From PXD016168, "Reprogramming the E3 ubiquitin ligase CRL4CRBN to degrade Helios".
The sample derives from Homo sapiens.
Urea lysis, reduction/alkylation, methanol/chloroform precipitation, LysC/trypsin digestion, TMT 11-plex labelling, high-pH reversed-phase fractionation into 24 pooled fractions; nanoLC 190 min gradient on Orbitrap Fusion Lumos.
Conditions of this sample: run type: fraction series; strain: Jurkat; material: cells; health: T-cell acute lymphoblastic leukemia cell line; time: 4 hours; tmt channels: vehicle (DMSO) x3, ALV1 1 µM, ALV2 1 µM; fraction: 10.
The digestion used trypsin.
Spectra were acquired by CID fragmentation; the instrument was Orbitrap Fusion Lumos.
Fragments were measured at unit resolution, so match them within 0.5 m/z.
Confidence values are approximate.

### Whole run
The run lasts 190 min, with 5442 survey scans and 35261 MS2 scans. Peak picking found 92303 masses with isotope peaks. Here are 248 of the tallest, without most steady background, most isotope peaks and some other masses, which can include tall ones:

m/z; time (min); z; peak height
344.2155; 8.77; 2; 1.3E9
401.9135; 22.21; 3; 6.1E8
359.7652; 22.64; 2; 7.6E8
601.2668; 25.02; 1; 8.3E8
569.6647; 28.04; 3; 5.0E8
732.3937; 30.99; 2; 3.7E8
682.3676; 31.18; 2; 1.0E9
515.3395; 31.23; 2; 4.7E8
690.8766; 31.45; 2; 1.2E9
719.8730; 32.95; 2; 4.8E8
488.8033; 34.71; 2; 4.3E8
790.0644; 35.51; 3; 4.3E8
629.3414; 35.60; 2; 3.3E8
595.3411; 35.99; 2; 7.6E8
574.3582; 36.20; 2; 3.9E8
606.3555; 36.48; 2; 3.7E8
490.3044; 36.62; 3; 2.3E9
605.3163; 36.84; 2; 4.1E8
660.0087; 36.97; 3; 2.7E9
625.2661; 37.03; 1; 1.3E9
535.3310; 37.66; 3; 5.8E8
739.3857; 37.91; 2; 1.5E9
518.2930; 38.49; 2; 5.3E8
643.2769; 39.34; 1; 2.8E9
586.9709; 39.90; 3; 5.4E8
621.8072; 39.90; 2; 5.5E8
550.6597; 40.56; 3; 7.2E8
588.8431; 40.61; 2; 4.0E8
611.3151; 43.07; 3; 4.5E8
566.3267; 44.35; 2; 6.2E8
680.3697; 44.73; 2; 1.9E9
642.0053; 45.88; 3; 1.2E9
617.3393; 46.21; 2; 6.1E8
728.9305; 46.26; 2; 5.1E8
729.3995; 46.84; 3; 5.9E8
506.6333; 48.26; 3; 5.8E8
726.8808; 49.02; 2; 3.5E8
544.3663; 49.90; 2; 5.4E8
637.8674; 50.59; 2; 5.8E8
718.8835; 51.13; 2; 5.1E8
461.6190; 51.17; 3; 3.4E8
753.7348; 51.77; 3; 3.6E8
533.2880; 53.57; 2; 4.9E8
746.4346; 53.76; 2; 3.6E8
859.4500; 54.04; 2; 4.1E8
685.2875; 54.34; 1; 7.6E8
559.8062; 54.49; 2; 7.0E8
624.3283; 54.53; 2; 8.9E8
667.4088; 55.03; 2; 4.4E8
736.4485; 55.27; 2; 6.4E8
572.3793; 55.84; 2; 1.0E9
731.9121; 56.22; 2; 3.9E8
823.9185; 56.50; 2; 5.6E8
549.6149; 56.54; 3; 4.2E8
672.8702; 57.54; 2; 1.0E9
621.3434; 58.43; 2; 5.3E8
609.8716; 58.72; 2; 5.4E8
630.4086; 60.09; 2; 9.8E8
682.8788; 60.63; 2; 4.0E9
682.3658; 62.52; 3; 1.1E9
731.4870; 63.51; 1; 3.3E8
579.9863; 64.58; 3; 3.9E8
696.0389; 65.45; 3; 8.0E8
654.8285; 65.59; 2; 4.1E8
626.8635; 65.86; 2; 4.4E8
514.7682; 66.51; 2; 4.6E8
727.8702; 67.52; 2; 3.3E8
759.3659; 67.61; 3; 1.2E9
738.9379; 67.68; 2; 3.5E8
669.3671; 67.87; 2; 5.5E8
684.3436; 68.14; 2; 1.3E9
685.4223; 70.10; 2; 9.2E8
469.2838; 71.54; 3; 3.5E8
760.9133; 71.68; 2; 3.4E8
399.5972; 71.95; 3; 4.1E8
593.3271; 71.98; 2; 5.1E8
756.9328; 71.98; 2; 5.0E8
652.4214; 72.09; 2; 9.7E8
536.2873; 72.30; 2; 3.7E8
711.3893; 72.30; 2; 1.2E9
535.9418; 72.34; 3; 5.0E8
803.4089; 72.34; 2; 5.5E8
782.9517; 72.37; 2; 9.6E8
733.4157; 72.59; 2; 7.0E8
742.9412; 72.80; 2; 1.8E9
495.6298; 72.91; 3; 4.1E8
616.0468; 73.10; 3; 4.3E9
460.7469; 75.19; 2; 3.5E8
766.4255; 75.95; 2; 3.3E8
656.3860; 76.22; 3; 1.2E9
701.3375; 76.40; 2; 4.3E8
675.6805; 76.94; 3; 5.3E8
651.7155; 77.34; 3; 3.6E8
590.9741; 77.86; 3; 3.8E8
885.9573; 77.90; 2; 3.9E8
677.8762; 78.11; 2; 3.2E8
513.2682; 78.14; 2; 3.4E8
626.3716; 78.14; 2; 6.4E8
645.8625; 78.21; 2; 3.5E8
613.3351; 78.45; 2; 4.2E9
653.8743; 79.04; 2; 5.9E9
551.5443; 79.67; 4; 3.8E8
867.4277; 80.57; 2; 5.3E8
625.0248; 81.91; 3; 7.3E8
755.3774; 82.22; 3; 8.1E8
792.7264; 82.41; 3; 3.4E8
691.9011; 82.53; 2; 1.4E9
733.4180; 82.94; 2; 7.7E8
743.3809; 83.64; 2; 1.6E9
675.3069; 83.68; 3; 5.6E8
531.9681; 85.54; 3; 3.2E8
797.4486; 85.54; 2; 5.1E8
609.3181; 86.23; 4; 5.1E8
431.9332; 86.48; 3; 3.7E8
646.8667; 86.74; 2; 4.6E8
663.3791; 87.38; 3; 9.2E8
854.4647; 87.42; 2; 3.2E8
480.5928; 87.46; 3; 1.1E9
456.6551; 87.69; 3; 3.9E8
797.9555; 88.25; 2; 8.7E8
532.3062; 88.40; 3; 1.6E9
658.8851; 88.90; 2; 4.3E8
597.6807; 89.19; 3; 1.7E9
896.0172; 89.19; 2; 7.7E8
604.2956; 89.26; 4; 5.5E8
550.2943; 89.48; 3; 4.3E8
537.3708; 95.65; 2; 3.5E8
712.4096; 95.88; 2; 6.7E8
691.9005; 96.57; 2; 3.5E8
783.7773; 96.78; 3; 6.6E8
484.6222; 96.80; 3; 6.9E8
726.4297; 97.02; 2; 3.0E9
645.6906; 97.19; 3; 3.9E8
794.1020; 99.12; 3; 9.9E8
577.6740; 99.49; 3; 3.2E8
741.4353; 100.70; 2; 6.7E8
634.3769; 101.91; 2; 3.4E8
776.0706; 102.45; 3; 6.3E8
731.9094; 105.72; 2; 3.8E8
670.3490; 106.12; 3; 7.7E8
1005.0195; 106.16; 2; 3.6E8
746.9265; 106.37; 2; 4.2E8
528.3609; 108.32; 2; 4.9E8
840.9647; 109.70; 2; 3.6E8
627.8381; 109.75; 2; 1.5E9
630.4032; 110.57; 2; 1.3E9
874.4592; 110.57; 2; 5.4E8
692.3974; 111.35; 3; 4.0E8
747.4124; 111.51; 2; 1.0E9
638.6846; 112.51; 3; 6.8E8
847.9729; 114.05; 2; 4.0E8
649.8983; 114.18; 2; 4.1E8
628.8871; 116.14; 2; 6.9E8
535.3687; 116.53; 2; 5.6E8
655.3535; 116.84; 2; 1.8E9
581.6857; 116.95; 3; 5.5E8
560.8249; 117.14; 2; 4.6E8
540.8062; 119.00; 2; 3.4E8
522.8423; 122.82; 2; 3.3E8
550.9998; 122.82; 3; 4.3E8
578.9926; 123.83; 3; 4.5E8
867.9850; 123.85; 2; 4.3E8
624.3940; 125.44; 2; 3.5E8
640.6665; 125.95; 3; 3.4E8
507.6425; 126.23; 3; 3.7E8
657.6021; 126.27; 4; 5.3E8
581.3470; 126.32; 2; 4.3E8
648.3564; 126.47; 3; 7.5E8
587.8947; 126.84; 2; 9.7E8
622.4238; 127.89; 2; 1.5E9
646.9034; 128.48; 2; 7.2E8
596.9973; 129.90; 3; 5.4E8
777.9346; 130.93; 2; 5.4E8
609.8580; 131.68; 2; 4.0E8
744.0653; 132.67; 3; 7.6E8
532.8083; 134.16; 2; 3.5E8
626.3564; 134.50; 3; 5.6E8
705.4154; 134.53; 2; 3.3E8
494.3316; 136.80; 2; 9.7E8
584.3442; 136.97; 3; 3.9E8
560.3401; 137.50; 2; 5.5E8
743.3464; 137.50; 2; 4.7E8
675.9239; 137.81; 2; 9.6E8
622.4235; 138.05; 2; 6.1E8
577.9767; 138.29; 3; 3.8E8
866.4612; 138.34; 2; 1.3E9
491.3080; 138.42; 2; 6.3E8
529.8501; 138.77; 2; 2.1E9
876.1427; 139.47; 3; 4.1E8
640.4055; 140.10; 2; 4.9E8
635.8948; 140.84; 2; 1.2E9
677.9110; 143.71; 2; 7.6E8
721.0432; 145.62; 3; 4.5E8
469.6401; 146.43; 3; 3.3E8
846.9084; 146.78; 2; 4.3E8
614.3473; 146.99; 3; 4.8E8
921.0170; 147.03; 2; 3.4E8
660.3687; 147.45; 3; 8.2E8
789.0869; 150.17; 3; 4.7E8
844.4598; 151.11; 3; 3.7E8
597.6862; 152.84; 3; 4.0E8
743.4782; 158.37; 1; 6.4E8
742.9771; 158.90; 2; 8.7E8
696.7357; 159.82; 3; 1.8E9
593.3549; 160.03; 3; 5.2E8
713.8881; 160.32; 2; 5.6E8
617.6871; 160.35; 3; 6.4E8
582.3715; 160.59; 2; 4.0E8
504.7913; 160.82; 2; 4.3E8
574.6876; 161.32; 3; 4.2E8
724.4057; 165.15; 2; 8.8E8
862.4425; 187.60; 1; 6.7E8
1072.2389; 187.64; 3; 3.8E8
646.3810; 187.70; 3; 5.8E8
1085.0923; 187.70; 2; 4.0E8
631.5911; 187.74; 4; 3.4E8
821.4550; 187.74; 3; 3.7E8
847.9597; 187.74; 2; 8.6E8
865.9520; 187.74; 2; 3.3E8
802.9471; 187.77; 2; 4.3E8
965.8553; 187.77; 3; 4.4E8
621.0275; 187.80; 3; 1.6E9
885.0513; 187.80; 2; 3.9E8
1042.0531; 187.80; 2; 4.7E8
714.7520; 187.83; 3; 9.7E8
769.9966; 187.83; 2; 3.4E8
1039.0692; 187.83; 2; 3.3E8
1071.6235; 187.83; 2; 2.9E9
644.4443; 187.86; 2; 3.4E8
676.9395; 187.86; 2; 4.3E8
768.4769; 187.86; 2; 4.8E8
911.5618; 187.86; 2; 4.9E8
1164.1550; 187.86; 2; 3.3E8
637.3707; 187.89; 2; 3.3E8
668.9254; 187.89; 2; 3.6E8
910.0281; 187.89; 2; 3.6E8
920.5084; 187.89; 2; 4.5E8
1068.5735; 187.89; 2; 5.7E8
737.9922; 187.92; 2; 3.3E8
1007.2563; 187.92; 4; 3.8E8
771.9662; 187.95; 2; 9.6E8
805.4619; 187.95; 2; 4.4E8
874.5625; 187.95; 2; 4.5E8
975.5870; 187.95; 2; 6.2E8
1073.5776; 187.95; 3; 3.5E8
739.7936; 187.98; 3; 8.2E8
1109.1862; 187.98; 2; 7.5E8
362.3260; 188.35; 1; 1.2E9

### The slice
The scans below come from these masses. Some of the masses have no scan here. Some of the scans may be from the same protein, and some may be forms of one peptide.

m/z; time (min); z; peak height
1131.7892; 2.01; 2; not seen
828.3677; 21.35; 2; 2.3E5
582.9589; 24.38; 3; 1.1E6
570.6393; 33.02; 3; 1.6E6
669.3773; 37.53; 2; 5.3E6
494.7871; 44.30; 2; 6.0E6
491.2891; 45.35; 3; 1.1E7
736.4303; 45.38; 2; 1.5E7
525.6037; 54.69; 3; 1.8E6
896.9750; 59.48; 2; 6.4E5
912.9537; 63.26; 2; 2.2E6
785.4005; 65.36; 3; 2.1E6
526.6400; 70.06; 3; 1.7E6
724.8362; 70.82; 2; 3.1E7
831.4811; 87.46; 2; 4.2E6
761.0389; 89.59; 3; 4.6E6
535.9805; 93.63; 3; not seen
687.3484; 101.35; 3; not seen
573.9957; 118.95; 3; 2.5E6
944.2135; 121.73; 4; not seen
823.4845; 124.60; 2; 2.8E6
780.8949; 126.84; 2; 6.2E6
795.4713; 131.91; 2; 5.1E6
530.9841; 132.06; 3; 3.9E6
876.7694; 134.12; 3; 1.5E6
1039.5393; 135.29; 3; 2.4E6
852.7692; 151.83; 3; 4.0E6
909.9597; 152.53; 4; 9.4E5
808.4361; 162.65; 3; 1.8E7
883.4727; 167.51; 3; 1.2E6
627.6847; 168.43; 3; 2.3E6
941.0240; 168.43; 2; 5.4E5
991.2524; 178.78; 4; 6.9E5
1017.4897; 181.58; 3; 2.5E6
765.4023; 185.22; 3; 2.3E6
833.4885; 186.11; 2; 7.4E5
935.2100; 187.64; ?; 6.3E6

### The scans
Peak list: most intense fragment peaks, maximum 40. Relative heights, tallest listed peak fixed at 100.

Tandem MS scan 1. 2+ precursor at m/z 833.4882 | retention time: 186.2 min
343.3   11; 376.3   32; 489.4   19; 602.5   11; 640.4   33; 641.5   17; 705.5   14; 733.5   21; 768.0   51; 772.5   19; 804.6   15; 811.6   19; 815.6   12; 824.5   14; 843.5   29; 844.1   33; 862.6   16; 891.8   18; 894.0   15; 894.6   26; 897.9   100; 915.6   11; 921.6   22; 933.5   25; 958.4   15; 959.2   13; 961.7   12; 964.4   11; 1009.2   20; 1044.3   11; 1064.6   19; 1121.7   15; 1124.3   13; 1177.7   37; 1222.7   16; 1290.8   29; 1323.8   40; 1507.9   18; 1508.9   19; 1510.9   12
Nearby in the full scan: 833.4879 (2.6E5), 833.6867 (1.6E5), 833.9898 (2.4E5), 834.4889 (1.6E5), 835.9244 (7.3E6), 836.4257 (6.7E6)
Interpretation: [TMT6plex]-ITTC[Carbamidomethyl]VEMLIK[TMT6plex]
Reliability: very strong, 99%
Lower-ranked matches: none in contention
From: Unconventional myosin-IXb (MYO9B, Q13459)
Interpreted peaks: 343.3 = b1; 376.3 = y1; 489.4 = y2; 602.5 = y3; 705.5 = b4; 733.5 = y4; 804.6 = b5; 824.5 = precursor-H2O++; 862.6 = y5; 915.6 = b6-H2O; 933.5 = b6; 961.7 = y6; 1064.6 = b7; 1121.7 = y7; 1177.7 = b8; 1222.7 = y8; 1290.8 = b9; 1323.8 = y9

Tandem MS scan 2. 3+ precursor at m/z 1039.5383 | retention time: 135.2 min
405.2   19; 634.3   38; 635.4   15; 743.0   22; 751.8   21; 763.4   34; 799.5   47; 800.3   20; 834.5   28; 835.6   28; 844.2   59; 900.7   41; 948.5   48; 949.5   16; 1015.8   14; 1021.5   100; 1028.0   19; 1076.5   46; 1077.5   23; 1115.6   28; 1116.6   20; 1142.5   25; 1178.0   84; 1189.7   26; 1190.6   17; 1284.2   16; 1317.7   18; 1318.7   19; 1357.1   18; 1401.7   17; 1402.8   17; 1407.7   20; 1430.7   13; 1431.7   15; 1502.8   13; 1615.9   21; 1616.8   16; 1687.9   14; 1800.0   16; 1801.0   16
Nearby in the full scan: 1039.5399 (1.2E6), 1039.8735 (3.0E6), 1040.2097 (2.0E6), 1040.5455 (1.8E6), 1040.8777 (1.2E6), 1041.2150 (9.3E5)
Interpretation: [TMT6plex]-NPATSVTSQGTQTLALQLQNAETQTER
Reliability: very strong, 99%
Lower-ranked matches: none in contention
From: Activating molecule in BECN1-regulated autophagy protein 1 (AMBRA1, Q9C0C7)
Interpreted peaks: 405.2 = y3; 634.3 = y5; 635.4 = y5 isotope; 751.8 = b13++ or y13++; 763.4 = y6; 799.5 = b6 or b14-H2O++; 834.5 = y7; 844.2 = b15++; 900.7 = b16++; 948.5 = y8; 949.5 = y8 isotope; 1021.5 = b18++; 1076.5 = y9; 1077.5 = y9 isotope; 1115.6 = b9; 1116.6 = b9 isotope; 1142.5 = b20++; 1178.0 = b21++; 1189.7 = y10; 1190.6 = y10 isotope; 1284.2 = b23-H2O++ or b23-NH3++; 1317.7 = y11; 1357.1 = b24++; 1401.7 = b12; 1402.8 = b12 isotope; 1407.7 = b25++; 1430.7 = y12; 1502.8 = b13; 1615.9 = b14; 1616.8 = b14 isotope; 1800.0 = b16; 1801.0 = b16 isotope

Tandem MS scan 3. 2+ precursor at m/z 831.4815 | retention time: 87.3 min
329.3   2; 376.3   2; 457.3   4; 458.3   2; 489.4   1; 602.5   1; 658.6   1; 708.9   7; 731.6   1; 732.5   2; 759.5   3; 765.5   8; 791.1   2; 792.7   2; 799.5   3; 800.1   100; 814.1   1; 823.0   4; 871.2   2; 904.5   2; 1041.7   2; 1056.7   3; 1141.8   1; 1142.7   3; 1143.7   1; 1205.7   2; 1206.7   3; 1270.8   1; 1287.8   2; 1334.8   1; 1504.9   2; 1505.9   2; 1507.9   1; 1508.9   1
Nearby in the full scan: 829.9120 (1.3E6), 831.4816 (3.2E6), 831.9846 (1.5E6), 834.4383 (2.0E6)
Interpretation: [TMT6plex]-VQPM[Oxidation]TEELLK[TMT6plex]
Reliability: strong, 90%
Lower-ranked matches: none in contention
From: Myomegalin (PDE4DIP, Q5VU43)
Interpreted peaks: 376.3 = y1; 457.3 = b2; 458.3 = b2 isotope; 489.4 = y2

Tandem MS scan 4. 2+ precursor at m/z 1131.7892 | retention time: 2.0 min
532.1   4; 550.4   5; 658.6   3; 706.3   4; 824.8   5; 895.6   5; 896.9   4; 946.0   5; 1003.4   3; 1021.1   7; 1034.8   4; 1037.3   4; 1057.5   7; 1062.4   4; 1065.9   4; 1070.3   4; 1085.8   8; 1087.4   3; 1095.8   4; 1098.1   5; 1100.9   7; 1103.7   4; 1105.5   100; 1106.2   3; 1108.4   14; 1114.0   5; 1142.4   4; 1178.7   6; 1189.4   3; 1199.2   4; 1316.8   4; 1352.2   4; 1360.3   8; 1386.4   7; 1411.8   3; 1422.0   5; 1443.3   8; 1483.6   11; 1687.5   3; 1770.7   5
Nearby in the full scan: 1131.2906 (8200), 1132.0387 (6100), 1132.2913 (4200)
Interpretation: no reliable match

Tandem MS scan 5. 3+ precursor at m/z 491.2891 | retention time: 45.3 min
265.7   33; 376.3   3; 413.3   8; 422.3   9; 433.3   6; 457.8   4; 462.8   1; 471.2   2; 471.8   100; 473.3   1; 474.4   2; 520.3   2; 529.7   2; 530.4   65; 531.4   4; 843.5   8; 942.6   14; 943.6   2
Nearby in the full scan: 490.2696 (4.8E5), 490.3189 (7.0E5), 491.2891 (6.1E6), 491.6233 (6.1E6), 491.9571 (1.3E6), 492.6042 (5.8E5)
Interpretation: [TMT6plex]-DPSAVSGVPGK[TMT6plex]
Reliability: very strong, 99%
Lower-ranked matches: none in contention
From: Rap guanine nucleotide exchange factor 1 (RAPGEF1, Q13905)
Interpreted peaks: 265.7 = y3++; 376.3 = y1; 413.3 = b7-H2O++; 422.3 = b7++; 433.3 = y2; 471.8 = b8++; 520.3 = b9++; 530.4 = y3; 531.4 = y3 isotope; 843.5 = b7; 942.6 = b8; 943.6 = y8

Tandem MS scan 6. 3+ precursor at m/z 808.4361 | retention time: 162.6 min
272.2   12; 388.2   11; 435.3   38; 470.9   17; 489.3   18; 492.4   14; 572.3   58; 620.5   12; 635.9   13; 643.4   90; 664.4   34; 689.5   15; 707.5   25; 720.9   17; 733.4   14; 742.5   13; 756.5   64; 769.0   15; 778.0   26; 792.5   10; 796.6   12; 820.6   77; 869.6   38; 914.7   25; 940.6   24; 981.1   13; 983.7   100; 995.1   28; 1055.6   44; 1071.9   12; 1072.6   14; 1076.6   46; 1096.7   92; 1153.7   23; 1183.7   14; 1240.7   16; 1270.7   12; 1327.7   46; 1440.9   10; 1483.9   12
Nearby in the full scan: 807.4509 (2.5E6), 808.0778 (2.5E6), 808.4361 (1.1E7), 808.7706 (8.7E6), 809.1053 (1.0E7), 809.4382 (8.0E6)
Interpretation: [TMT6plex]-IYNSIYIGSQDALIAHYPR
Reliability: very strong, 99%
Lower-ranked matches: none in contention
From: Splicing factor 3B subunit 1 (SF3B1, O75533)
Interpreted peaks: 272.2 = y2; 435.3 = y3; 470.9 = y8++; 489.3 = b2-NH3; 492.4 = b6++; 572.3 = y4; 620.5 = b3; 635.9 = y11++; 643.4 = y5; 664.4 = y12++; 689.5 = b4-H2O; 707.5 = b4; 720.9 = y13++; 733.4 = b11-H2O++; 742.5 = b11++; 756.5 = y6; 769.0 = b12-H2O++; 778.0 = b12++; 792.5 = a5; 820.6 = b5; 869.6 = y7; 940.6 = y8; 983.7 = b6; 995.1 = b16++; 1055.6 = y9; 1076.6 = b17++; 1096.7 = b7; 1153.7 = b8; 1183.7 = y10; 1240.7 = b9; 1270.7 = y11; 1327.7 = y12; 1440.9 = y13; 1483.9 = b11

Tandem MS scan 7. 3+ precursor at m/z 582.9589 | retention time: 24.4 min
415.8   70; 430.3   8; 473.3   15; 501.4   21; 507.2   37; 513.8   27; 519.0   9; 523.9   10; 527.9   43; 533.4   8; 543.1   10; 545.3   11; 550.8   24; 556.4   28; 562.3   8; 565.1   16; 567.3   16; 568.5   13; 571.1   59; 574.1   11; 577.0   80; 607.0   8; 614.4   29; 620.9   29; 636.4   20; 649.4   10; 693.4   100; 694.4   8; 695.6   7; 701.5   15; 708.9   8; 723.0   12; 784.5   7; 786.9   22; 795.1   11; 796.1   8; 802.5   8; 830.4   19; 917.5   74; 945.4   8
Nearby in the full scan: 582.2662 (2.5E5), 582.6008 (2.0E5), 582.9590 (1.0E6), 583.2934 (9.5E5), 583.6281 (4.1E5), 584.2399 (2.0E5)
Interpretation: [TMT6plex]-AEALSTDHGEGFQR
Reliability: very strong, 99%
Lower-ranked matches: none in contention
From: Sialidase-3 (NEU3, Q9UQ49)
Interpreted peaks: 415.8 = y7++; 430.3 = b2; 473.3 = y8++; 501.4 = b3; 507.2 = y4; 519.0 = b8-H2O++; 523.9 = y9++; 527.9 = b8++; 556.4 = b9++; 567.3 = y10++; 577.0 = precursor-H2O+++; 614.4 = b4; 620.9 = b10++; 636.4 = y5; 649.4 = b11++; 693.4 = y6; 694.4 = y6 isotope; 701.5 = b5; 723.0 = b12++; 784.5 = b6-H2O; 786.9 = b13++; 802.5 = b6; 830.4 = y7; 917.5 = b7; 945.4 = y8

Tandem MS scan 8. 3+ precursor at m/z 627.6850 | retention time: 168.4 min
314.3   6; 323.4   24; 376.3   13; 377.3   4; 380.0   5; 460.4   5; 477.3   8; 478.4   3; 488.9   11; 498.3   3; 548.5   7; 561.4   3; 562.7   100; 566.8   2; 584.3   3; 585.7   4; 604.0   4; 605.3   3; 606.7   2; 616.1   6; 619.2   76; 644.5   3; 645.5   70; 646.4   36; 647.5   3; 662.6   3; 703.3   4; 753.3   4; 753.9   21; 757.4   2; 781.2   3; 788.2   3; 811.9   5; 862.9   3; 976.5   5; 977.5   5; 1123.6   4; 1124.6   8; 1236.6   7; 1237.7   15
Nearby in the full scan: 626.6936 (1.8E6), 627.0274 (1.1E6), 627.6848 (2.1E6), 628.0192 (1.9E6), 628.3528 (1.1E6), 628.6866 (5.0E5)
Interpretation: [TMT6plex]-QAMEMVGFLPATK[TMT6plex]
Reliability: very strong, 99%
Lower-ranked matches: none in contention
From: Unconventional myosin-IXb (MYO9B, Q13459)
Interpreted peaks: 323.4 = y4++; 376.3 = y1; 377.3 = y1 isotope; 380.0 = y5++; 477.3 = y2; 478.4 = y2 isotope; 488.9 = b7++; 548.5 = y3; 562.7 = b8++; 619.2 = b9++; 645.5 = y4; 646.4 = y4 isotope; 976.5 = b7; 1123.6 = b8; 1236.6 = b9

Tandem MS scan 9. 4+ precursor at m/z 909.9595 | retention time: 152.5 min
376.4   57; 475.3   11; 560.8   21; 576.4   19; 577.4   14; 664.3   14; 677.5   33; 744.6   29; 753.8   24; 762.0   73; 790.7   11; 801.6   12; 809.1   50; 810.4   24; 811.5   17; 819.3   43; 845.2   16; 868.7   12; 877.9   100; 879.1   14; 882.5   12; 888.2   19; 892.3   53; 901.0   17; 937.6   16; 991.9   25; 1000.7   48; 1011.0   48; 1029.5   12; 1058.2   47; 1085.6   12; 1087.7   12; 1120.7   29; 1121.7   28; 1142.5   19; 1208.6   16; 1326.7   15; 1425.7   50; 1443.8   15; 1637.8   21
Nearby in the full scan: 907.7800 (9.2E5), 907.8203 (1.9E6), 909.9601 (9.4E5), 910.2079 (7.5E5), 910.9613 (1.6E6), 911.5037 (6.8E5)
Interpretation: [TMT6plex]-TPSTM[Oxidation]ENDSSNLDPSQAPSLAQPLVFSNSK[TMT6plex]
Reliability: strong, 90%
Lower-ranked matches: none in contention
From: Ubiquitin-associated protein 2-like (UBAP2L, Q14157)
Interpreted peaks: 376.4 = y1; 560.8 = y8++; 664.3 = y4; 762.0 = b12++; 809.1 = y13++; 892.3 = b6; 1000.7 = y17++; 1011.0 = b17++; 1058.2 = y18++; 1120.7 = y8; 1208.6 = b9; 1637.8 = b13

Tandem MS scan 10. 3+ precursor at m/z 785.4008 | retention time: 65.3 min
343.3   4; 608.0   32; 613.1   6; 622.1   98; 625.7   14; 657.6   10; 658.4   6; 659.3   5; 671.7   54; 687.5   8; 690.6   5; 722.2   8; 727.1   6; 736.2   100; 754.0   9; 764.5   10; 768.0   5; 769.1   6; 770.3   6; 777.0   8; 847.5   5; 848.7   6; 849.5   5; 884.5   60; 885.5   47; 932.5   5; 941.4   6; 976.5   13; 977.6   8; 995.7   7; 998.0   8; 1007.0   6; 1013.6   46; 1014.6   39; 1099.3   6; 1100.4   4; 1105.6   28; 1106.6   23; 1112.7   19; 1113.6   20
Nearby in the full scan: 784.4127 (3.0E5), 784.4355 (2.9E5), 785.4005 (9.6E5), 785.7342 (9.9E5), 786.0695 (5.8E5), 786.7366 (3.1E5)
Interpretation: [TMT6plex]-GVSTLC[Carbamidomethyl]EEHVEPETTLPAR
Reliability: very strong, 99%
Lower-ranked matches: none in contention
From: Lysine-rich nucleolar protein 1 (KNOP1, Q1ED39)
Interpreted peaks: 343.3 = y3; 622.1 = b9++; 625.7 = y11++; 658.4 = y6; 671.7 = b10++; 687.5 = b5; 736.2 = b11++; 847.5 = b6; 884.5 = y8; 932.5 = y16-H2O++; 976.5 = b7; 977.6 = b7 isotope; 995.7 = y9-H2O; 1013.6 = y9; 1105.6 = b8; 1106.6 = b8 isotope; 1112.7 = y10

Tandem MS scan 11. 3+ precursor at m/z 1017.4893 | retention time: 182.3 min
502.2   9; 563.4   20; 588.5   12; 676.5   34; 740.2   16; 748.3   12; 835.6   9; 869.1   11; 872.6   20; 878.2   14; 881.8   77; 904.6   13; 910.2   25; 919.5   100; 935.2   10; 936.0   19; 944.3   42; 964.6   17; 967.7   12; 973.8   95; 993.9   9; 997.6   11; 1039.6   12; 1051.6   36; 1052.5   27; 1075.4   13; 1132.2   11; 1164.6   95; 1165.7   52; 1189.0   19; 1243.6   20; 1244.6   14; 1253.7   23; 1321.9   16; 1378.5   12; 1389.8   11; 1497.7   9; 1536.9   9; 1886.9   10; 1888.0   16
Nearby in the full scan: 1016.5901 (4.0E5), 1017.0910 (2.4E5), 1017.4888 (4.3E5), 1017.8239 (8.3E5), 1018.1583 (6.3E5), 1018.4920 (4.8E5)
Interpretation: not identified

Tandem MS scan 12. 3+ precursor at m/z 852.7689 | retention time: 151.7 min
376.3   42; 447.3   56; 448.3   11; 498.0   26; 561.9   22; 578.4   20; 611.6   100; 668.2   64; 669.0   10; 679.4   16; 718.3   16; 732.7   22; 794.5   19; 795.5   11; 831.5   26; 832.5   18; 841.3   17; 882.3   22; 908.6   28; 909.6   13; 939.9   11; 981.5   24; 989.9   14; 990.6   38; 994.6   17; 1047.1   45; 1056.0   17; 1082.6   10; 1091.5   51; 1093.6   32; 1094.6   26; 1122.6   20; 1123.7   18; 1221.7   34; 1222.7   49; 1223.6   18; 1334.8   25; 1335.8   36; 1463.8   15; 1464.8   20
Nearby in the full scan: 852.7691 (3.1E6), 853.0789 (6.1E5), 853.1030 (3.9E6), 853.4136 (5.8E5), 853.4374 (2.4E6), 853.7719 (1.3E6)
Interpretation: [TMT6plex]-ETEELYQVIEGQNDTMAK[TMT6plex]
Reliability: very strong, 99%
Lower-ranked matches: none in contention
From: Myomegalin (PDE4DIP, Q5VU43)
Interpreted peaks: 376.3 = y1; 447.3 = y2; 448.3 = y2 isotope; 498.0 = b6++; 561.9 = b7++; 578.4 = y3; 611.6 = y9++ or b8++; 668.2 = b9++; 679.4 = y4; 718.3 = y11++ or b4; 732.7 = b10++; 794.5 = y5; 795.5 = y5 isotope; 831.5 = b5; 832.5 = b5 isotope; 882.3 = b13++; 908.6 = y6; 909.6 = y6 isotope; 939.9 = b14++; 989.9 = b15++; 994.6 = b6; 1056.0 = b16++; 1093.6 = y8; 1094.6 = y8 isotope; 1122.6 = b7; 1123.7 = b7 isotope; 1221.7 = b8; 1222.7 = y9; 1223.6 = y9 isotope; 1334.8 = b9; 1335.8 = y10; 1463.8 = b10

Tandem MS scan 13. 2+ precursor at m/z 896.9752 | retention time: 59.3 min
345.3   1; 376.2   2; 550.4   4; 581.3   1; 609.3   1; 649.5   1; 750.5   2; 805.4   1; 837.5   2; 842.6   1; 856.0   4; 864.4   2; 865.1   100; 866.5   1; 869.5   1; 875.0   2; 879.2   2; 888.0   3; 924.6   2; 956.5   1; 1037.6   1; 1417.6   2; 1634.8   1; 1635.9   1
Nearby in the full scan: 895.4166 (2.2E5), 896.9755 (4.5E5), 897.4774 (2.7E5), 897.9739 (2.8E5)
Interpretation: [TMT6plex]-DTYM[Oxidation]LSSTVSSK[TMT6plex]
Reliability: strong, 90%
Lower-ranked matches: none in contention
From: Phosphopentomutase (PGM2, Q96G03)
Interpreted peaks: 550.4 = y3; 581.3 = a3; 609.3 = b3; 649.5 = y4; 750.5 = y5; 869.5 = b5; 888.0 = precursor-H2O++; 924.6 = y7; 956.5 = b6

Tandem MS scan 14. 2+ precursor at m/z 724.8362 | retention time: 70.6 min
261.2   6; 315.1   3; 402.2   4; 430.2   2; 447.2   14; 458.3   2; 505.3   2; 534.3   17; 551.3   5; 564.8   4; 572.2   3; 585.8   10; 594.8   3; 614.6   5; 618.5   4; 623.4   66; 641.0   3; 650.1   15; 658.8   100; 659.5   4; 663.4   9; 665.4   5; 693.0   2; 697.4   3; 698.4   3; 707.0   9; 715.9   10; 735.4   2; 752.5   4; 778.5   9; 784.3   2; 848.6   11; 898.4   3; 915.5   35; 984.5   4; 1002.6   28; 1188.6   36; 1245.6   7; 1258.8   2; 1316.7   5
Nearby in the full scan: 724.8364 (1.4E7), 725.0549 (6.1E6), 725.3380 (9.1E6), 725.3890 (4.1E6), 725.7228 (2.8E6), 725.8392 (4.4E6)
Interpretation: [TMT6plex]-SAYNSYSWGAN
Reliability: very strong, 99%
Lower-ranked matches: none in contention
From: Ubiquitin-associated protein 2-like (UBAP2L, Q14157)
Interpreted peaks: 261.2 = y3; 430.2 = y4-NH3; 447.2 = y4; 534.3 = y5; 551.3 = b3; 665.4 = b4; 697.4 = y6; 715.9 = precursor-H2O++; 735.4 = b5-NH3; 752.5 = b5; 784.3 = y7; 915.5 = b6; 984.5 = b7-H2O; 1002.6 = b7; 1188.6 = b8; 1245.6 = b9; 1316.7 = b10

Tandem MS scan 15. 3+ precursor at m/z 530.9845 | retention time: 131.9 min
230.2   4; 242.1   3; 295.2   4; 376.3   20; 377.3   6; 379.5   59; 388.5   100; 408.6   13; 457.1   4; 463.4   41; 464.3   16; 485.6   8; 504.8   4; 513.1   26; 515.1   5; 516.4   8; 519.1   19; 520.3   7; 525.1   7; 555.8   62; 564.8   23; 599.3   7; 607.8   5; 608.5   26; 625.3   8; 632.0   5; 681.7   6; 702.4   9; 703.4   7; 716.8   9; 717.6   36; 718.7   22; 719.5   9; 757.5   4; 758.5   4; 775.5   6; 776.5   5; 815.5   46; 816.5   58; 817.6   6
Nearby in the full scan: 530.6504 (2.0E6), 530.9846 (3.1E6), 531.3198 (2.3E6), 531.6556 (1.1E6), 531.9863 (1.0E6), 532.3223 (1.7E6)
Interpretation: [TMT6plex]-VLEMLPGSASK[TMT6plex] isolated at M+1
Reliability: moderate, 75%
Lower-ranked matches: anything else (very weak, 25%)
From: Rap guanine nucleotide exchange factor 1 (RAPGEF1, Q13905), if the peptide is right
Interpreted peaks: 376.3 = y1; 377.3 = y1 isotope; 379.5 = y6-H2O++; 388.5 = y6++; 408.6 = b5++; 463.4 = y2; 464.3 = y2 isotope; 485.6 = b7++; 516.4 = y3-H2O; 564.8 = b9++; 607.8 = b10++; 702.4 = b4; 757.5 = y6-H2O; 775.5 = y6; 815.5 = b5

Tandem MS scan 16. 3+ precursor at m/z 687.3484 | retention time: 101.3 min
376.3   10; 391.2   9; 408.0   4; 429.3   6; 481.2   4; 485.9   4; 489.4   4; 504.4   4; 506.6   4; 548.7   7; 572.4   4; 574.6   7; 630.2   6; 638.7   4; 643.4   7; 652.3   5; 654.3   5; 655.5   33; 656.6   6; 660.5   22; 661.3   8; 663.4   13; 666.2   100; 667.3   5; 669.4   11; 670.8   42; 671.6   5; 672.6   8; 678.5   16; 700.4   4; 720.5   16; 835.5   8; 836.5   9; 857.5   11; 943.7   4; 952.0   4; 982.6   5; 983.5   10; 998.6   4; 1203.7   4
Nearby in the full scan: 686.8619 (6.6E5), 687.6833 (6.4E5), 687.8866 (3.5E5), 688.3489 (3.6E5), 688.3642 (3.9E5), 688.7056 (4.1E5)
Interpretation: [TMT6plex]-DGGLQNM[Oxidation]ELHGMIMLR
Reliability: strong, 90%
Lower-ranked matches: none in contention
From: Coatomer subunit delta (ARCN1, P48444)
Interpreted peaks: 429.3 = y7++; 485.9 = y8++; 572.4 = b4; 663.4 = y5; 670.8 = b10++; 700.4 = b5; 720.5 = y6; 857.5 = y7; 1203.7 = b9

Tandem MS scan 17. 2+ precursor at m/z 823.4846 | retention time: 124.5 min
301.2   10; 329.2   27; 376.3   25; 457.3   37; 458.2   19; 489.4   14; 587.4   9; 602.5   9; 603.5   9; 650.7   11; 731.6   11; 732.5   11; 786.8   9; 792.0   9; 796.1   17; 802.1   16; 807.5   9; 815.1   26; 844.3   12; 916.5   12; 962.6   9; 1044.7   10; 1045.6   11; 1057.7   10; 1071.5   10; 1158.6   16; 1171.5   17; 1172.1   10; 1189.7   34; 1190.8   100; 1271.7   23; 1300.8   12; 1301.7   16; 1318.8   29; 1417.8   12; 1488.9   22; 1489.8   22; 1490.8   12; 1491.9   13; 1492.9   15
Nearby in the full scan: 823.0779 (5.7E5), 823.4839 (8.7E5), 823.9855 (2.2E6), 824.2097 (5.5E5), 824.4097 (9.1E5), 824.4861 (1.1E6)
Against scan 3, this peptide measures about 15.99 Da lighter. The peaks in common include scan 3's b2, y1 and y2.
Interpretation: [TMT6plex]-VQPMTEELLK[TMT6plex]
Reliability: very strong, 99%
Lower-ranked matches: none in contention
From: Myomegalin (PDE4DIP, Q5VU43)
Interpreted peaks: 301.2 = a1; 329.2 = b1; 376.3 = y1; 457.3 = b2; 489.4 = y2; 602.5 = y3; 731.6 = y4; 1044.7 = b7; 1189.7 = y8; 1300.8 = y9-NH3

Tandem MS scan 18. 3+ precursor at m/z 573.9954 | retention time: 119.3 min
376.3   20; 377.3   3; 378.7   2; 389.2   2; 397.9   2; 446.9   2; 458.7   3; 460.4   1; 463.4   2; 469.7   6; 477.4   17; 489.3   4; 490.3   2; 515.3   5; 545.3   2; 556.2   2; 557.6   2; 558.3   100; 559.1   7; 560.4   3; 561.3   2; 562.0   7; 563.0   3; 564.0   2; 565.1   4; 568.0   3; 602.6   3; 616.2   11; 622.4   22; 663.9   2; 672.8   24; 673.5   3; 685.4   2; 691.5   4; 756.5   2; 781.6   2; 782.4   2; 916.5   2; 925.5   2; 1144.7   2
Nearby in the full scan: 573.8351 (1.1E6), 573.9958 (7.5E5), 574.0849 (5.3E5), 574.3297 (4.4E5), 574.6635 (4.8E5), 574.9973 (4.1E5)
Interpretation: [TMT6plex]-AAALEAC[Carbamidomethyl]LDVTK[TMT6plex]
Reliability: very strong, 99%
Lower-ranked matches: none in contention
From: Nuclear speckle splicing regulatory protein 1 (NSRP1, Q9H0G5)
Interpreted peaks: 376.3 = y1; 377.3 = y1 isotope; 458.7 = b7++; 477.4 = y2; 515.3 = b8++; 556.2 = b4; 558.3 = y3-H2O; 622.4 = b10++; 672.8 = b11++; 685.4 = b5; 691.5 = y4; 756.5 = b6; 916.5 = b7; 1144.7 = b9

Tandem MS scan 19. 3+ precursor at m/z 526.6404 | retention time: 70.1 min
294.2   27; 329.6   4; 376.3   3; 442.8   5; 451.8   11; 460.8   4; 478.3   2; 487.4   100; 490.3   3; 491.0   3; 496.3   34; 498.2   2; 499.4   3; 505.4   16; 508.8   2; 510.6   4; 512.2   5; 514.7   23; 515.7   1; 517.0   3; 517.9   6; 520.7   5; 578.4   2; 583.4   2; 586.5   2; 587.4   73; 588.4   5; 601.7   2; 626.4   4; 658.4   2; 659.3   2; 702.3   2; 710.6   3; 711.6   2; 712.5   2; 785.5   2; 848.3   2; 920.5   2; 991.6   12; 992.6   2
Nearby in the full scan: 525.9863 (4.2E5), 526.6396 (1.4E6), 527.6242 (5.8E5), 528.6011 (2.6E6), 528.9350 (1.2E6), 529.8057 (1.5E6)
Interpretation: [TMT6plex]-GAGLGFSTAPNK[TMT6plex]
Reliability: strong, 90%
Lower-ranked matches: none in contention
From: Lysine-rich nucleolar protein 1 (KNOP1, Q1ED39)
Interpreted peaks: 294.2 = y3++; 376.3 = y1; 451.8 = b8-H2O++; 460.8 = b8++; 487.4 = b9-H2O++; 490.3 = y2; 496.3 = b9++; 587.4 = y3; 588.4 = y3 isotope; 920.5 = b8; 991.6 = b9; 992.6 = b9 isotope

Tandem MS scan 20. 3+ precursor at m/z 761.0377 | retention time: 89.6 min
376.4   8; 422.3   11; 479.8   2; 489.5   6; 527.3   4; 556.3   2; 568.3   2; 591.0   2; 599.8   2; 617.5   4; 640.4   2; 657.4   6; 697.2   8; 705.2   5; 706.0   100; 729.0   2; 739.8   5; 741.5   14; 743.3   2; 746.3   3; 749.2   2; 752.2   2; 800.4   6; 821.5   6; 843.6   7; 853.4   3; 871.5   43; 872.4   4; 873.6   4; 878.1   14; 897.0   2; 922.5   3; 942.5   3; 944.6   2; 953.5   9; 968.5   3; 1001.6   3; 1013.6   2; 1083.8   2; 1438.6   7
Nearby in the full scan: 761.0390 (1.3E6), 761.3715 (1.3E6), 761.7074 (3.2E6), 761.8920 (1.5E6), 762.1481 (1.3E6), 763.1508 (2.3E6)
Interpretation: YYAELC[Carbamidomethyl]APPGNSDPEQLK[TMT6plex]
Reliability: very strong, 99%
Lower-ranked matches: none in contention
From: Phosphopentomutase (PGM2, Q96G03)
Interpreted peaks: 376.4 = y1; 422.3 = y5++; 489.5 = y2; 527.3 = b4; 617.5 = y3; 640.4 = b5; 657.4 = y10++; 697.2 = y11-H2O++; 706.0 = y11++; 741.5 = y12++; 800.4 = b6; 821.5 = y13++; 843.6 = y5; 853.4 = b7-H2O; 871.5 = b7; 872.4 = b7 isotope; 878.1 = y14++; 942.5 = y15++; 944.6 = b17-H2O++; 953.5 = b17++; 968.5 = b8; 1438.6 = b13

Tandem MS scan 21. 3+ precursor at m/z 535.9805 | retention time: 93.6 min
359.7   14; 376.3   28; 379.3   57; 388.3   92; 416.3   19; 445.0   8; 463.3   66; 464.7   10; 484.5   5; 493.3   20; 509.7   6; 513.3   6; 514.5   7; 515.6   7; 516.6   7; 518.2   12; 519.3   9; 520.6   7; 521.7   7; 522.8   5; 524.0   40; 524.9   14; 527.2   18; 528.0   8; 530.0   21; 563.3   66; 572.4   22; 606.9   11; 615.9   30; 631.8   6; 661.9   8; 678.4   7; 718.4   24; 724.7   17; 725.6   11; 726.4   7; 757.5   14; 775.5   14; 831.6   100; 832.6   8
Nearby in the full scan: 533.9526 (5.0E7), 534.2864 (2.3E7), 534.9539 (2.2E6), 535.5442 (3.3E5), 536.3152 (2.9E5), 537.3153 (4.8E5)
Interpretation: [TMT6plex]-VLEM[Oxidation]LPGSASK[TMT6plex]
Reliability: very strong, 99%
Lower-ranked matches: none in contention
From: Rap guanine nucleotide exchange factor 1 (RAPGEF1, Q13905)
Interpreted peaks: 376.3 = y1; 388.3 = y6++; 416.3 = b5++; 445.0 = y7++; 463.3 = y2; 464.7 = b6++; 484.5 = b7-H2O++; 493.3 = b7++; 530.0 = precursor-H2O+++; 563.3 = b9-H2O++; 572.4 = b9++; 606.9 = b10-H2O++; 615.9 = b10++; 678.4 = y5; 718.4 = b4; 757.5 = y6-H2O; 775.5 = y6; 831.6 = b5; 832.6 = b5 isotope

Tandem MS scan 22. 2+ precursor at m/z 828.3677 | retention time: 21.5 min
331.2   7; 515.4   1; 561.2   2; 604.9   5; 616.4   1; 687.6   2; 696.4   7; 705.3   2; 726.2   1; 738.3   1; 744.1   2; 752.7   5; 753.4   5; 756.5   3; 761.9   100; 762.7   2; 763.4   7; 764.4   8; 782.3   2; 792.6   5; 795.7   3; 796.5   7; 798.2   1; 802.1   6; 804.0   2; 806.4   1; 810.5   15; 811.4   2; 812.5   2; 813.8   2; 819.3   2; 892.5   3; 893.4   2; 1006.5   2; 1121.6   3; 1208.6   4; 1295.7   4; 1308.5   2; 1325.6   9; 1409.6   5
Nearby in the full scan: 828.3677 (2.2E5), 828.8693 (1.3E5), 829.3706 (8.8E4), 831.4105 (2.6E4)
Interpretation: [TMT6plex]-TPSTM[Oxidation]ENDSSNLD
Reliability: very strong, 99%
Lower-ranked matches: none in contention
From: Ubiquitin-associated protein 2-like (UBAP2L, Q14157)
Interpreted peaks: 331.2 = b1; 763.4 = b5; 764.4 = y7; 892.5 = b6; 1006.5 = b7; 1121.6 = b8; 1208.6 = b9; 1295.7 = b10; 1308.5 = y12-NH3; 1325.6 = y12; 1409.6 = b11

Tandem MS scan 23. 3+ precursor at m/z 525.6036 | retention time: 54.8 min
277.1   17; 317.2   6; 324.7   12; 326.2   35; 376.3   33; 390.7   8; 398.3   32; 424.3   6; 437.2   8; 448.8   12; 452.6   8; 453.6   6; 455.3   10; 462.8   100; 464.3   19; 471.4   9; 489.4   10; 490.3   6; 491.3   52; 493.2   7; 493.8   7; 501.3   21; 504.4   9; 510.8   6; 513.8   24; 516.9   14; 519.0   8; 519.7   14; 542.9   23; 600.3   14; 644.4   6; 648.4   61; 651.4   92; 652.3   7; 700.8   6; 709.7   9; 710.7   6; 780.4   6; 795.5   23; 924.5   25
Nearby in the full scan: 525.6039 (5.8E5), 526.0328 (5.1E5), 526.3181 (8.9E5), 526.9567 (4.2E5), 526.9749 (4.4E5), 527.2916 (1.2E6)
Interpretation: [TMT6plex]-ATVM[Oxidation]FEC[Carbamidomethyl]DK[TMT6plex]
Reliability: very strong, 99%
Lower-ranked matches: none in contention
From: Membrane cofactor protein (CD46, P15529)
Interpreted peaks: 324.7 = b4++; 326.2 = y3++; 376.3 = y1; 390.7 = y4++; 398.3 = b5++; 455.3 = y5-H2O++; 462.8 = b6++; 464.3 = y5++; 491.3 = y2; 501.3 = b3; 519.7 = precursor-H2O+++; 542.9 = b7++; 600.3 = b8++; 648.4 = b4; 651.4 = y3; 652.3 = y3 isotope; 780.4 = y4; 795.5 = b5; 924.5 = b6

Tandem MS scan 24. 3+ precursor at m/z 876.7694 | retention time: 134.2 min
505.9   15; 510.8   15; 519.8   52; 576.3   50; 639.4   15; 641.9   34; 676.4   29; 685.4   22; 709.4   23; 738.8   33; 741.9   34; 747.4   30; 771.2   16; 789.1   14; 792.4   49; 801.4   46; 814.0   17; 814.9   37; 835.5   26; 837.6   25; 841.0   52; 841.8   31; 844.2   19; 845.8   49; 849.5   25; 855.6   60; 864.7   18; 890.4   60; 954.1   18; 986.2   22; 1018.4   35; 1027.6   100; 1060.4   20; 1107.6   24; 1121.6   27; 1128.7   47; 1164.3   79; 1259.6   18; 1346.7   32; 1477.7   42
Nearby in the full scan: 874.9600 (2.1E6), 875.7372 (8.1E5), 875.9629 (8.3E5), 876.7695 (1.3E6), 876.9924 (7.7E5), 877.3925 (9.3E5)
Interpretation: [TMT6plex]-M[Oxidation]ATPTPGHIMSMTPEQLQAWR
Reliability: very strong, 99%
Lower-ranked matches: none in contention
From: Splicing factor 3B subunit 1 (SF3B1, O75533)
Interpreted peaks: 519.8 = b8++; 576.3 = b9++; 641.9 = b10++; 676.4 = b11-H2O++; 685.4 = b11++; 741.9 = b12-H2O++; 747.4 = b5; 792.4 = b13-H2O++; 801.4 = y6; 841.0 = b14-H2O++; 864.7 = y14++; 1027.6 = y8; 1128.7 = y9; 1259.6 = y10; 1346.7 = y11; 1477.7 = y12

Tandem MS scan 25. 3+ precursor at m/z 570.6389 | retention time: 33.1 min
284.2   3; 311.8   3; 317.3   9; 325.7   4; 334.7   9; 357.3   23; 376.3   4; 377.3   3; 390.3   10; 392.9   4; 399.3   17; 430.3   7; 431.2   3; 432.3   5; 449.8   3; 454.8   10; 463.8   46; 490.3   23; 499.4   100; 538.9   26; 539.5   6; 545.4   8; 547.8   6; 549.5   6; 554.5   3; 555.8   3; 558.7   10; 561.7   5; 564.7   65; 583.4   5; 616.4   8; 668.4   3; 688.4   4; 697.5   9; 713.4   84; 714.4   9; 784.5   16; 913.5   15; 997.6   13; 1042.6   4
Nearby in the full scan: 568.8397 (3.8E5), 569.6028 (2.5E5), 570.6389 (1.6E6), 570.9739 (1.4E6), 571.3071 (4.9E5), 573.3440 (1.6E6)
Interpretation: [TMT6plex]-SLHTEEAPALDAAR
Reliability: very strong, 99%
Lower-ranked matches: none in contention
From: IQ motif and SEC7 domain-containing protein 1 (IQSEC1, Q6DN90)
Interpreted peaks: 284.2 = b3++; 317.3 = y3 or b1; 334.7 = b4++; 357.3 = y7++; 392.9 = y8++; 399.3 = b5++; 430.3 = b2; 431.2 = b2 isotope; 432.3 = y4; 454.8 = b6-H2O++; 463.8 = b6++; 490.3 = b7-H2O++; 499.4 = b7++; 538.9 = b8-H2O++; 545.4 = y5; 547.8 = b8++; 549.5 = b3-H2O; 564.7 = precursor-H2O+++; 583.4 = b9++; 616.4 = y6; 668.4 = b4; 697.5 = y13++ or b11++; 713.4 = y7; 714.4 = y7 isotope; 784.5 = y8; 913.5 = y9; 997.6 = b7; 1042.6 = y10

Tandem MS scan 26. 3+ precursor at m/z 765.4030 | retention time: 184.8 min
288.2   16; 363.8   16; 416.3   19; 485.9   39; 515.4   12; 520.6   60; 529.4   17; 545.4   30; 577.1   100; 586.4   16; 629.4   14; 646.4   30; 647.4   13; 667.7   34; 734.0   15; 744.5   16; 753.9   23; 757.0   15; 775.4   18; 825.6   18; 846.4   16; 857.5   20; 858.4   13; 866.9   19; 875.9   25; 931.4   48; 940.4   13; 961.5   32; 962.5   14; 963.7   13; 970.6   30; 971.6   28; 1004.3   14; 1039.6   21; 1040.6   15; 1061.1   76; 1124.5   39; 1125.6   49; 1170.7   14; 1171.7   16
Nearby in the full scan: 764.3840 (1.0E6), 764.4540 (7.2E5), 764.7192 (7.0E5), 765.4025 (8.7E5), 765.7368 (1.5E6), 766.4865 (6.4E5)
Interpretation: [TMT6plex]-TLAGGPMISIYDAETEQLR
Reliability: very strong, 99%
Lower-ranked matches: none in contention
From: Protein N-terminal asparagine amidohydrolase (NTAN1, Q96AB6)
Interpreted peaks: 288.2 = y2; 363.8 = b6++; 416.3 = y3; 485.9 = b8++; 515.4 = b3; 520.6 = b9-H2O++; 529.4 = b9++; 545.4 = y4; 577.1 = b10-H2O++; 629.4 = b5 or y5-NH3; 646.4 = y5; 647.4 = y5 isotope; 667.7 = b11++; 775.4 = y6; 846.4 = y7; 857.5 = b7; 858.4 = b7 isotope; 875.9 = b15++; 940.4 = b16++; 961.5 = y8; 962.5 = y8 isotope; 970.6 = b8; 1004.3 = b17++; 1039.6 = b9-H2O; 1040.6 = b9-H2O isotope; 1124.5 = y9; 1170.7 = b10

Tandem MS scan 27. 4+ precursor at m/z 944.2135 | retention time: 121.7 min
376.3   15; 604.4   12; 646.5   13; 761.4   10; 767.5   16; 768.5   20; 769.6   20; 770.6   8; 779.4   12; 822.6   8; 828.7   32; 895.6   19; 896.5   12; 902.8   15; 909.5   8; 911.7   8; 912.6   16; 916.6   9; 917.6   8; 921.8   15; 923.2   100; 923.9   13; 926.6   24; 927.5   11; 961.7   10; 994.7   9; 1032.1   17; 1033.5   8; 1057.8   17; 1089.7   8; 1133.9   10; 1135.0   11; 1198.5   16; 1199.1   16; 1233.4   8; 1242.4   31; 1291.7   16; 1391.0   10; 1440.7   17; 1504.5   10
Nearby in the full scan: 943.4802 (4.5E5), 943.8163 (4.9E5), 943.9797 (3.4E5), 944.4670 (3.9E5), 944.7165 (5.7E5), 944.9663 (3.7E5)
Interpretation: [TMT6plex]-AQHSQSGSTTTSSWDMGSTTQSPSLVQYDLK[TMT6plex]
Reliability: strong, 90%
Lower-ranked matches: none in contention
From: Ubiquitin-associated protein 2-like (UBAP2L, Q14157)
Interpreted peaks: 376.3 = y1; 604.4 = y3; 646.5 = y9++; 767.5 = y4; 895.6 = y5; 896.5 = y5 isotope; 961.7 = b16++; 994.7 = y6; 1033.5 = b18++; 1089.7 = y7-H2O; 1198.5 = b21++; 1242.4 = b22++; 1291.7 = y9; 1391.0 = b25++; 1440.7 = b26++; 1504.5 = b27++

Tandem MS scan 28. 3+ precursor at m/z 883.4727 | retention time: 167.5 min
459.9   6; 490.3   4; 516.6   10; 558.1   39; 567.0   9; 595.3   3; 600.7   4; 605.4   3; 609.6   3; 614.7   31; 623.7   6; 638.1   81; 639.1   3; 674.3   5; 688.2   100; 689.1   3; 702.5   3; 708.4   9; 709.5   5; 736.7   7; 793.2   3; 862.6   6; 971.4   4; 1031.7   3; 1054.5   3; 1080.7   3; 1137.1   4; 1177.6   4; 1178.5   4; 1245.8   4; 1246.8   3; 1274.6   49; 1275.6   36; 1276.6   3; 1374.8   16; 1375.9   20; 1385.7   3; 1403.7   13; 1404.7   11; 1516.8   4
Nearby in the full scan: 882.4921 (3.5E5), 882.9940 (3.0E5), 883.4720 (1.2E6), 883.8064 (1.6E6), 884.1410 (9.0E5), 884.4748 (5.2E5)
Interpretation: [TMT6plex]-VEHLPLLTIEPPSDSSVDLSDR
Reliability: very strong, 99%
Lower-ranked matches: none in contention
From: IQ motif and SEC7 domain-containing protein 1 (IQSEC1, Q6DN90)
Interpreted peaks: 459.9 = b6++; 490.3 = y4; 516.6 = b7++; 567.0 = b8++; 595.3 = b3; 605.4 = y5; 638.1 = y12++; 688.2 = b10++; 702.5 = y13++; 708.4 = b4; 709.5 = b4 isotope; 736.7 = b11++; 1031.7 = b7; 1177.6 = y11; 1245.8 = b9; 1246.8 = b9 isotope; 1274.6 = y12; 1275.6 = y12 isotope; 1374.8 = b10; 1385.7 = y13-H2O; 1403.7 = y13; 1404.7 = y13 isotope; 1516.8 = y14

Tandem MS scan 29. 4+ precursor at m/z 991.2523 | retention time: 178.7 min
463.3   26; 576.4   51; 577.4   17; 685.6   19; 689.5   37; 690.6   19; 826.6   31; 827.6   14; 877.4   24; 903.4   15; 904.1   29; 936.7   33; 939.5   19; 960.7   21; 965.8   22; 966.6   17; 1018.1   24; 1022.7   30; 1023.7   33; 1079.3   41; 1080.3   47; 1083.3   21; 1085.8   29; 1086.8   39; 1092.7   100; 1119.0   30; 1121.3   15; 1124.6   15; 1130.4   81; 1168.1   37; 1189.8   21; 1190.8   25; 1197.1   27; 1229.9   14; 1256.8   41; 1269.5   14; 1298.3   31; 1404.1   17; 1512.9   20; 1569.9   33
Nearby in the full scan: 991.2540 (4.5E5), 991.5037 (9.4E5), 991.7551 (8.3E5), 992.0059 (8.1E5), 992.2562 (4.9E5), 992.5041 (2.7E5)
Interpretation: [TMT6plex]-LEQEEYQGEGITWHNIGYTDNVGC[Carbamidomethyl]IHLISK[TMT6plex]
Reliability: strong, 90%
Lower-ranked matches: none in contention
From: Unconventional myosin-IXb (MYO9B, Q13459)
Interpreted peaks: 463.3 = y2; 576.4 = y3; 577.4 = y3 isotope; 685.6 = y10++; 689.5 = y4; 690.6 = y4 isotope; 826.6 = y5; 827.6 = y5 isotope; 939.5 = y6; 965.8 = b14++; 1022.7 = b15++; 1079.3 = b16++; 1085.8 = y17++; 1404.1 = b22++

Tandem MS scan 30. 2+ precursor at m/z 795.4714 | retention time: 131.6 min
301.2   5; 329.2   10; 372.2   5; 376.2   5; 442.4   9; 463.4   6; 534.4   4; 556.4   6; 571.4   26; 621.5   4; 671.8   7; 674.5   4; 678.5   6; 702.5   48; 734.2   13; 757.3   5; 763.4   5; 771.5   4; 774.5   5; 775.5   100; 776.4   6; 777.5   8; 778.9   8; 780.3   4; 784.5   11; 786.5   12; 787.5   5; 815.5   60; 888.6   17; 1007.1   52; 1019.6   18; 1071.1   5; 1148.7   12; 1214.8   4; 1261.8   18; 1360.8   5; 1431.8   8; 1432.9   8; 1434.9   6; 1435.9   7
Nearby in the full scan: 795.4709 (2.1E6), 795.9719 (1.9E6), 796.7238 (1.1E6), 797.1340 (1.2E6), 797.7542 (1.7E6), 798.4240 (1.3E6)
Compared with scan 21, the neutral mass is about 15.99 Da lighter. Recurring here: that scan's y1, y2, y5 and y6. Shifted by that mass: that scan's b4 to 702.5, b5 to 815.5.
Interpretation: [TMT6plex]-VLEMLPGSASK[TMT6plex]
Reliability: very strong, 99%
Lower-ranked matches: none in contention
From: Rap guanine nucleotide exchange factor 1 (RAPGEF1, Q13905)
Interpreted peaks: 301.2 = a1; 329.2 = b1; 376.2 = y1; 442.4 = b2; 463.4 = y2; 534.4 = y3; 571.4 = b3; 621.5 = y4; 674.5 = a4; 678.5 = y5; 702.5 = b4; 775.5 = y6; 776.4 = y6 isotope; 786.5 = precursor-H2O++; 815.5 = b5; 888.6 = y7; 1019.6 = y8; 1148.7 = y9; 1214.8 = b10; 1261.8 = y10

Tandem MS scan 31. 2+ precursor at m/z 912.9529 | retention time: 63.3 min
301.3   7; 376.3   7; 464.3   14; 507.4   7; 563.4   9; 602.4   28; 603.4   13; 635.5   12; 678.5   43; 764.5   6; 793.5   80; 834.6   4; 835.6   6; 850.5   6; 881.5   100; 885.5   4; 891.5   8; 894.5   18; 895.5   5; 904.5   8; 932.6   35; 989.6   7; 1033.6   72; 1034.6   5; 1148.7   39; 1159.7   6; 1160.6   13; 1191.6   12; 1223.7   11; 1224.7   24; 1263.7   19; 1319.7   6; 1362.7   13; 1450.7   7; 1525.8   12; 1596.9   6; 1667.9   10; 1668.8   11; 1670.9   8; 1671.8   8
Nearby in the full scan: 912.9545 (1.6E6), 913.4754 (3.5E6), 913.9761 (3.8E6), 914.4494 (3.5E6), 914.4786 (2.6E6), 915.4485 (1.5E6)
Interpretation: [TMT6plex]-GSLDPYEGQEVM[Oxidation]VR
Reliability: weak, 60%
Lower-ranked matches: anything else (weak, 40%)
From: Platelet-activating factor acetylhydrolase 2, cytoplasmic (PAFAH2, Q99487), if the peptide is right
Interpreted peaks: 602.4 = b4; 603.4 = b4 isotope; 1159.7 = b9-NH3; 1223.7 = y10

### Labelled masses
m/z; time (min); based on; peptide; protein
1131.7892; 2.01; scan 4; unknown; -
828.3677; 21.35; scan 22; [TMT6plex]-TPSTM[Oxidation]ENDSSNLD; UBAP2L
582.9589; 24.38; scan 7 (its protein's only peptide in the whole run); [TMT6plex]-AEALSTDHGEGFQR; NEU3 (rests on one peptide)
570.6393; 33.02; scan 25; [TMT6plex]-SLHTEEAPALDAAR; IQSEC1
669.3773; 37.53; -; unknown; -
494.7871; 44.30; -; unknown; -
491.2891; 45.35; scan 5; [TMT6plex]-DPSAVSGVPGK[TMT6plex]; RAPGEF1
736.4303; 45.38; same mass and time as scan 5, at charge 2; [TMT6plex]-DPSAVSGVPGK[TMT6plex]; RAPGEF1
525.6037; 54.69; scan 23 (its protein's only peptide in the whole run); [TMT6plex]-ATVM[Oxidation]FEC[Carbamidomethyl]DK[TMT6plex]; CD46 (rests on one peptide)
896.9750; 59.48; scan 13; [TMT6plex]-DTYM[Oxidation]LSSTVSSK[TMT6plex]; PGM2
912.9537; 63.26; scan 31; [TMT6plex]-GSLDPYEGQEVM[Oxidation]VR (uncertain); PAFAH2, if the peptide is right
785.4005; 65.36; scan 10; [TMT6plex]-GVSTLC[Carbamidomethyl]EEHVEPETTLPAR; KNOP1
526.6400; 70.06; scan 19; [TMT6plex]-GAGLGFSTAPNK[TMT6plex]; KNOP1
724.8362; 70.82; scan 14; [TMT6plex]-SAYNSYSWGAN; UBAP2L
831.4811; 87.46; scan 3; [TMT6plex]-VQPM[Oxidation]TEELLK[TMT6plex]; PDE4DIP
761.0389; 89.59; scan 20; YYAELC[Carbamidomethyl]APPGNSDPEQLK[TMT6plex]; PGM2
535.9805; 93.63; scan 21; [TMT6plex]-VLEM[Oxidation]LPGSASK[TMT6plex]; RAPGEF1
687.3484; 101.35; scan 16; [TMT6plex]-DGGLQNM[Oxidation]ELHGMIMLR; ARCN1
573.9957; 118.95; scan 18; [TMT6plex]-AAALEAC[Carbamidomethyl]LDVTK[TMT6plex]; NSRP1
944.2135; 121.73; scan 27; [TMT6plex]-AQHSQSGSTTTSSWDMGSTTQSPSLVQYDLK[TMT6plex]; UBAP2L
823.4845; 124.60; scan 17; [TMT6plex]-VQPMTEELLK[TMT6plex]; PDE4DIP
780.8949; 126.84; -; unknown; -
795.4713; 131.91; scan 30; [TMT6plex]-VLEMLPGSASK[TMT6plex]; RAPGEF1
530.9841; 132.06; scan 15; [TMT6plex]-VLEMLPGSASK[TMT6plex] isolated at M+1 (uncertain); RAPGEF1, if the peptide is right
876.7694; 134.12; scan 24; [TMT6plex]-M[Oxidation]ATPTPGHIMSMTPEQLQAWR; SF3B1
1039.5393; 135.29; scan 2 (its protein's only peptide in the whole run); [TMT6plex]-NPATSVTSQGTQTLALQLQNAETQTER; AMBRA1 (rests on one peptide)
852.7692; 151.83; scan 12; [TMT6plex]-ETEELYQVIEGQNDTMAK[TMT6plex]; PDE4DIP
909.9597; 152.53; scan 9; [TMT6plex]-TPSTM[Oxidation]ENDSSNLDPSQAPSLAQPLVFSNSK[TMT6plex]; UBAP2L
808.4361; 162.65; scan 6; [TMT6plex]-IYNSIYIGSQDALIAHYPR; SF3B1
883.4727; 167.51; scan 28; [TMT6plex]-VEHLPLLTIEPPSDSSVDLSDR; IQSEC1
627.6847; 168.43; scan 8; [TMT6plex]-QAMEMVGFLPATK[TMT6plex]; MYO9B
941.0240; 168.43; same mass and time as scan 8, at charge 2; [TMT6plex]-QAMEMVGFLPATK[TMT6plex]; MYO9B
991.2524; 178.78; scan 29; [TMT6plex]-LEQEEYQGEGITWHNIGYTDNVGC[Carbamidomethyl]IHLISK[TMT6plex]; MYO9B
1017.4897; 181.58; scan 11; unknown; -
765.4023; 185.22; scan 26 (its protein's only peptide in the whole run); [TMT6plex]-TLAGGPMISIYDAETEQLR; NTAN1 (rests on one peptide)
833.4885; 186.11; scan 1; [TMT6plex]-ITTC[Carbamidomethyl]VEMLIK[TMT6plex]; MYO9B
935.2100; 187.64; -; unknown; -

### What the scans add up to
- Scans 1, 8 and 29: 3 peptides of Unconventional myosin-IXb (MYO9B, Q13459). These scans cover residues 386-398, 555-584 and 1873-1882 of its 2157 residues.
- Scans 3, 12 and 17: 2 peptides of Myomegalin (PDE4DIP, Q5VU43). These scans cover residues 211-220 and 296-313 of its 2346 residues.
- Scans 5, 21 and 30: 2 peptides of Rap guanine nucleotide exchange factor 1 (RAPGEF1, Q13905). These scans cover residues 120-130 and 630-640 of its 1077 residues. Scan 15 may belong here too.
- Scans 6 and 24: 2 peptides of Splicing factor 3B subunit 1 (SF3B1, O75533). These scans cover residues 367-387 and 1268-1286 of its 1304 residues.
- Scans 9, 14, 22 and 27: 4 peptides of Ubiquitin-associated protein 2-like (UBAP2L, Q14157). These scans cover residues 291-320, 377-407 and 1077-1087 of its 1087 residues.
- Scans 10 and 19: 2 peptides of Lysine-rich nucleolar protein 1 (KNOP1, Q1ED39). These scans cover residues 73-91 and 431-442 of its 458 residues.
- Scans 13 and 20: 2 peptides of Phosphopentomutase (PGM2, Q96G03). These scans cover residues 371-382 and 568-585 of its 612 residues.
- Scans 25 and 28: 2 peptides of IQ motif and SEC7 domain-containing protein 1 (IQSEC1, Q6DN90). These scans cover residues 262-275 and 374-395 of its 963 residues.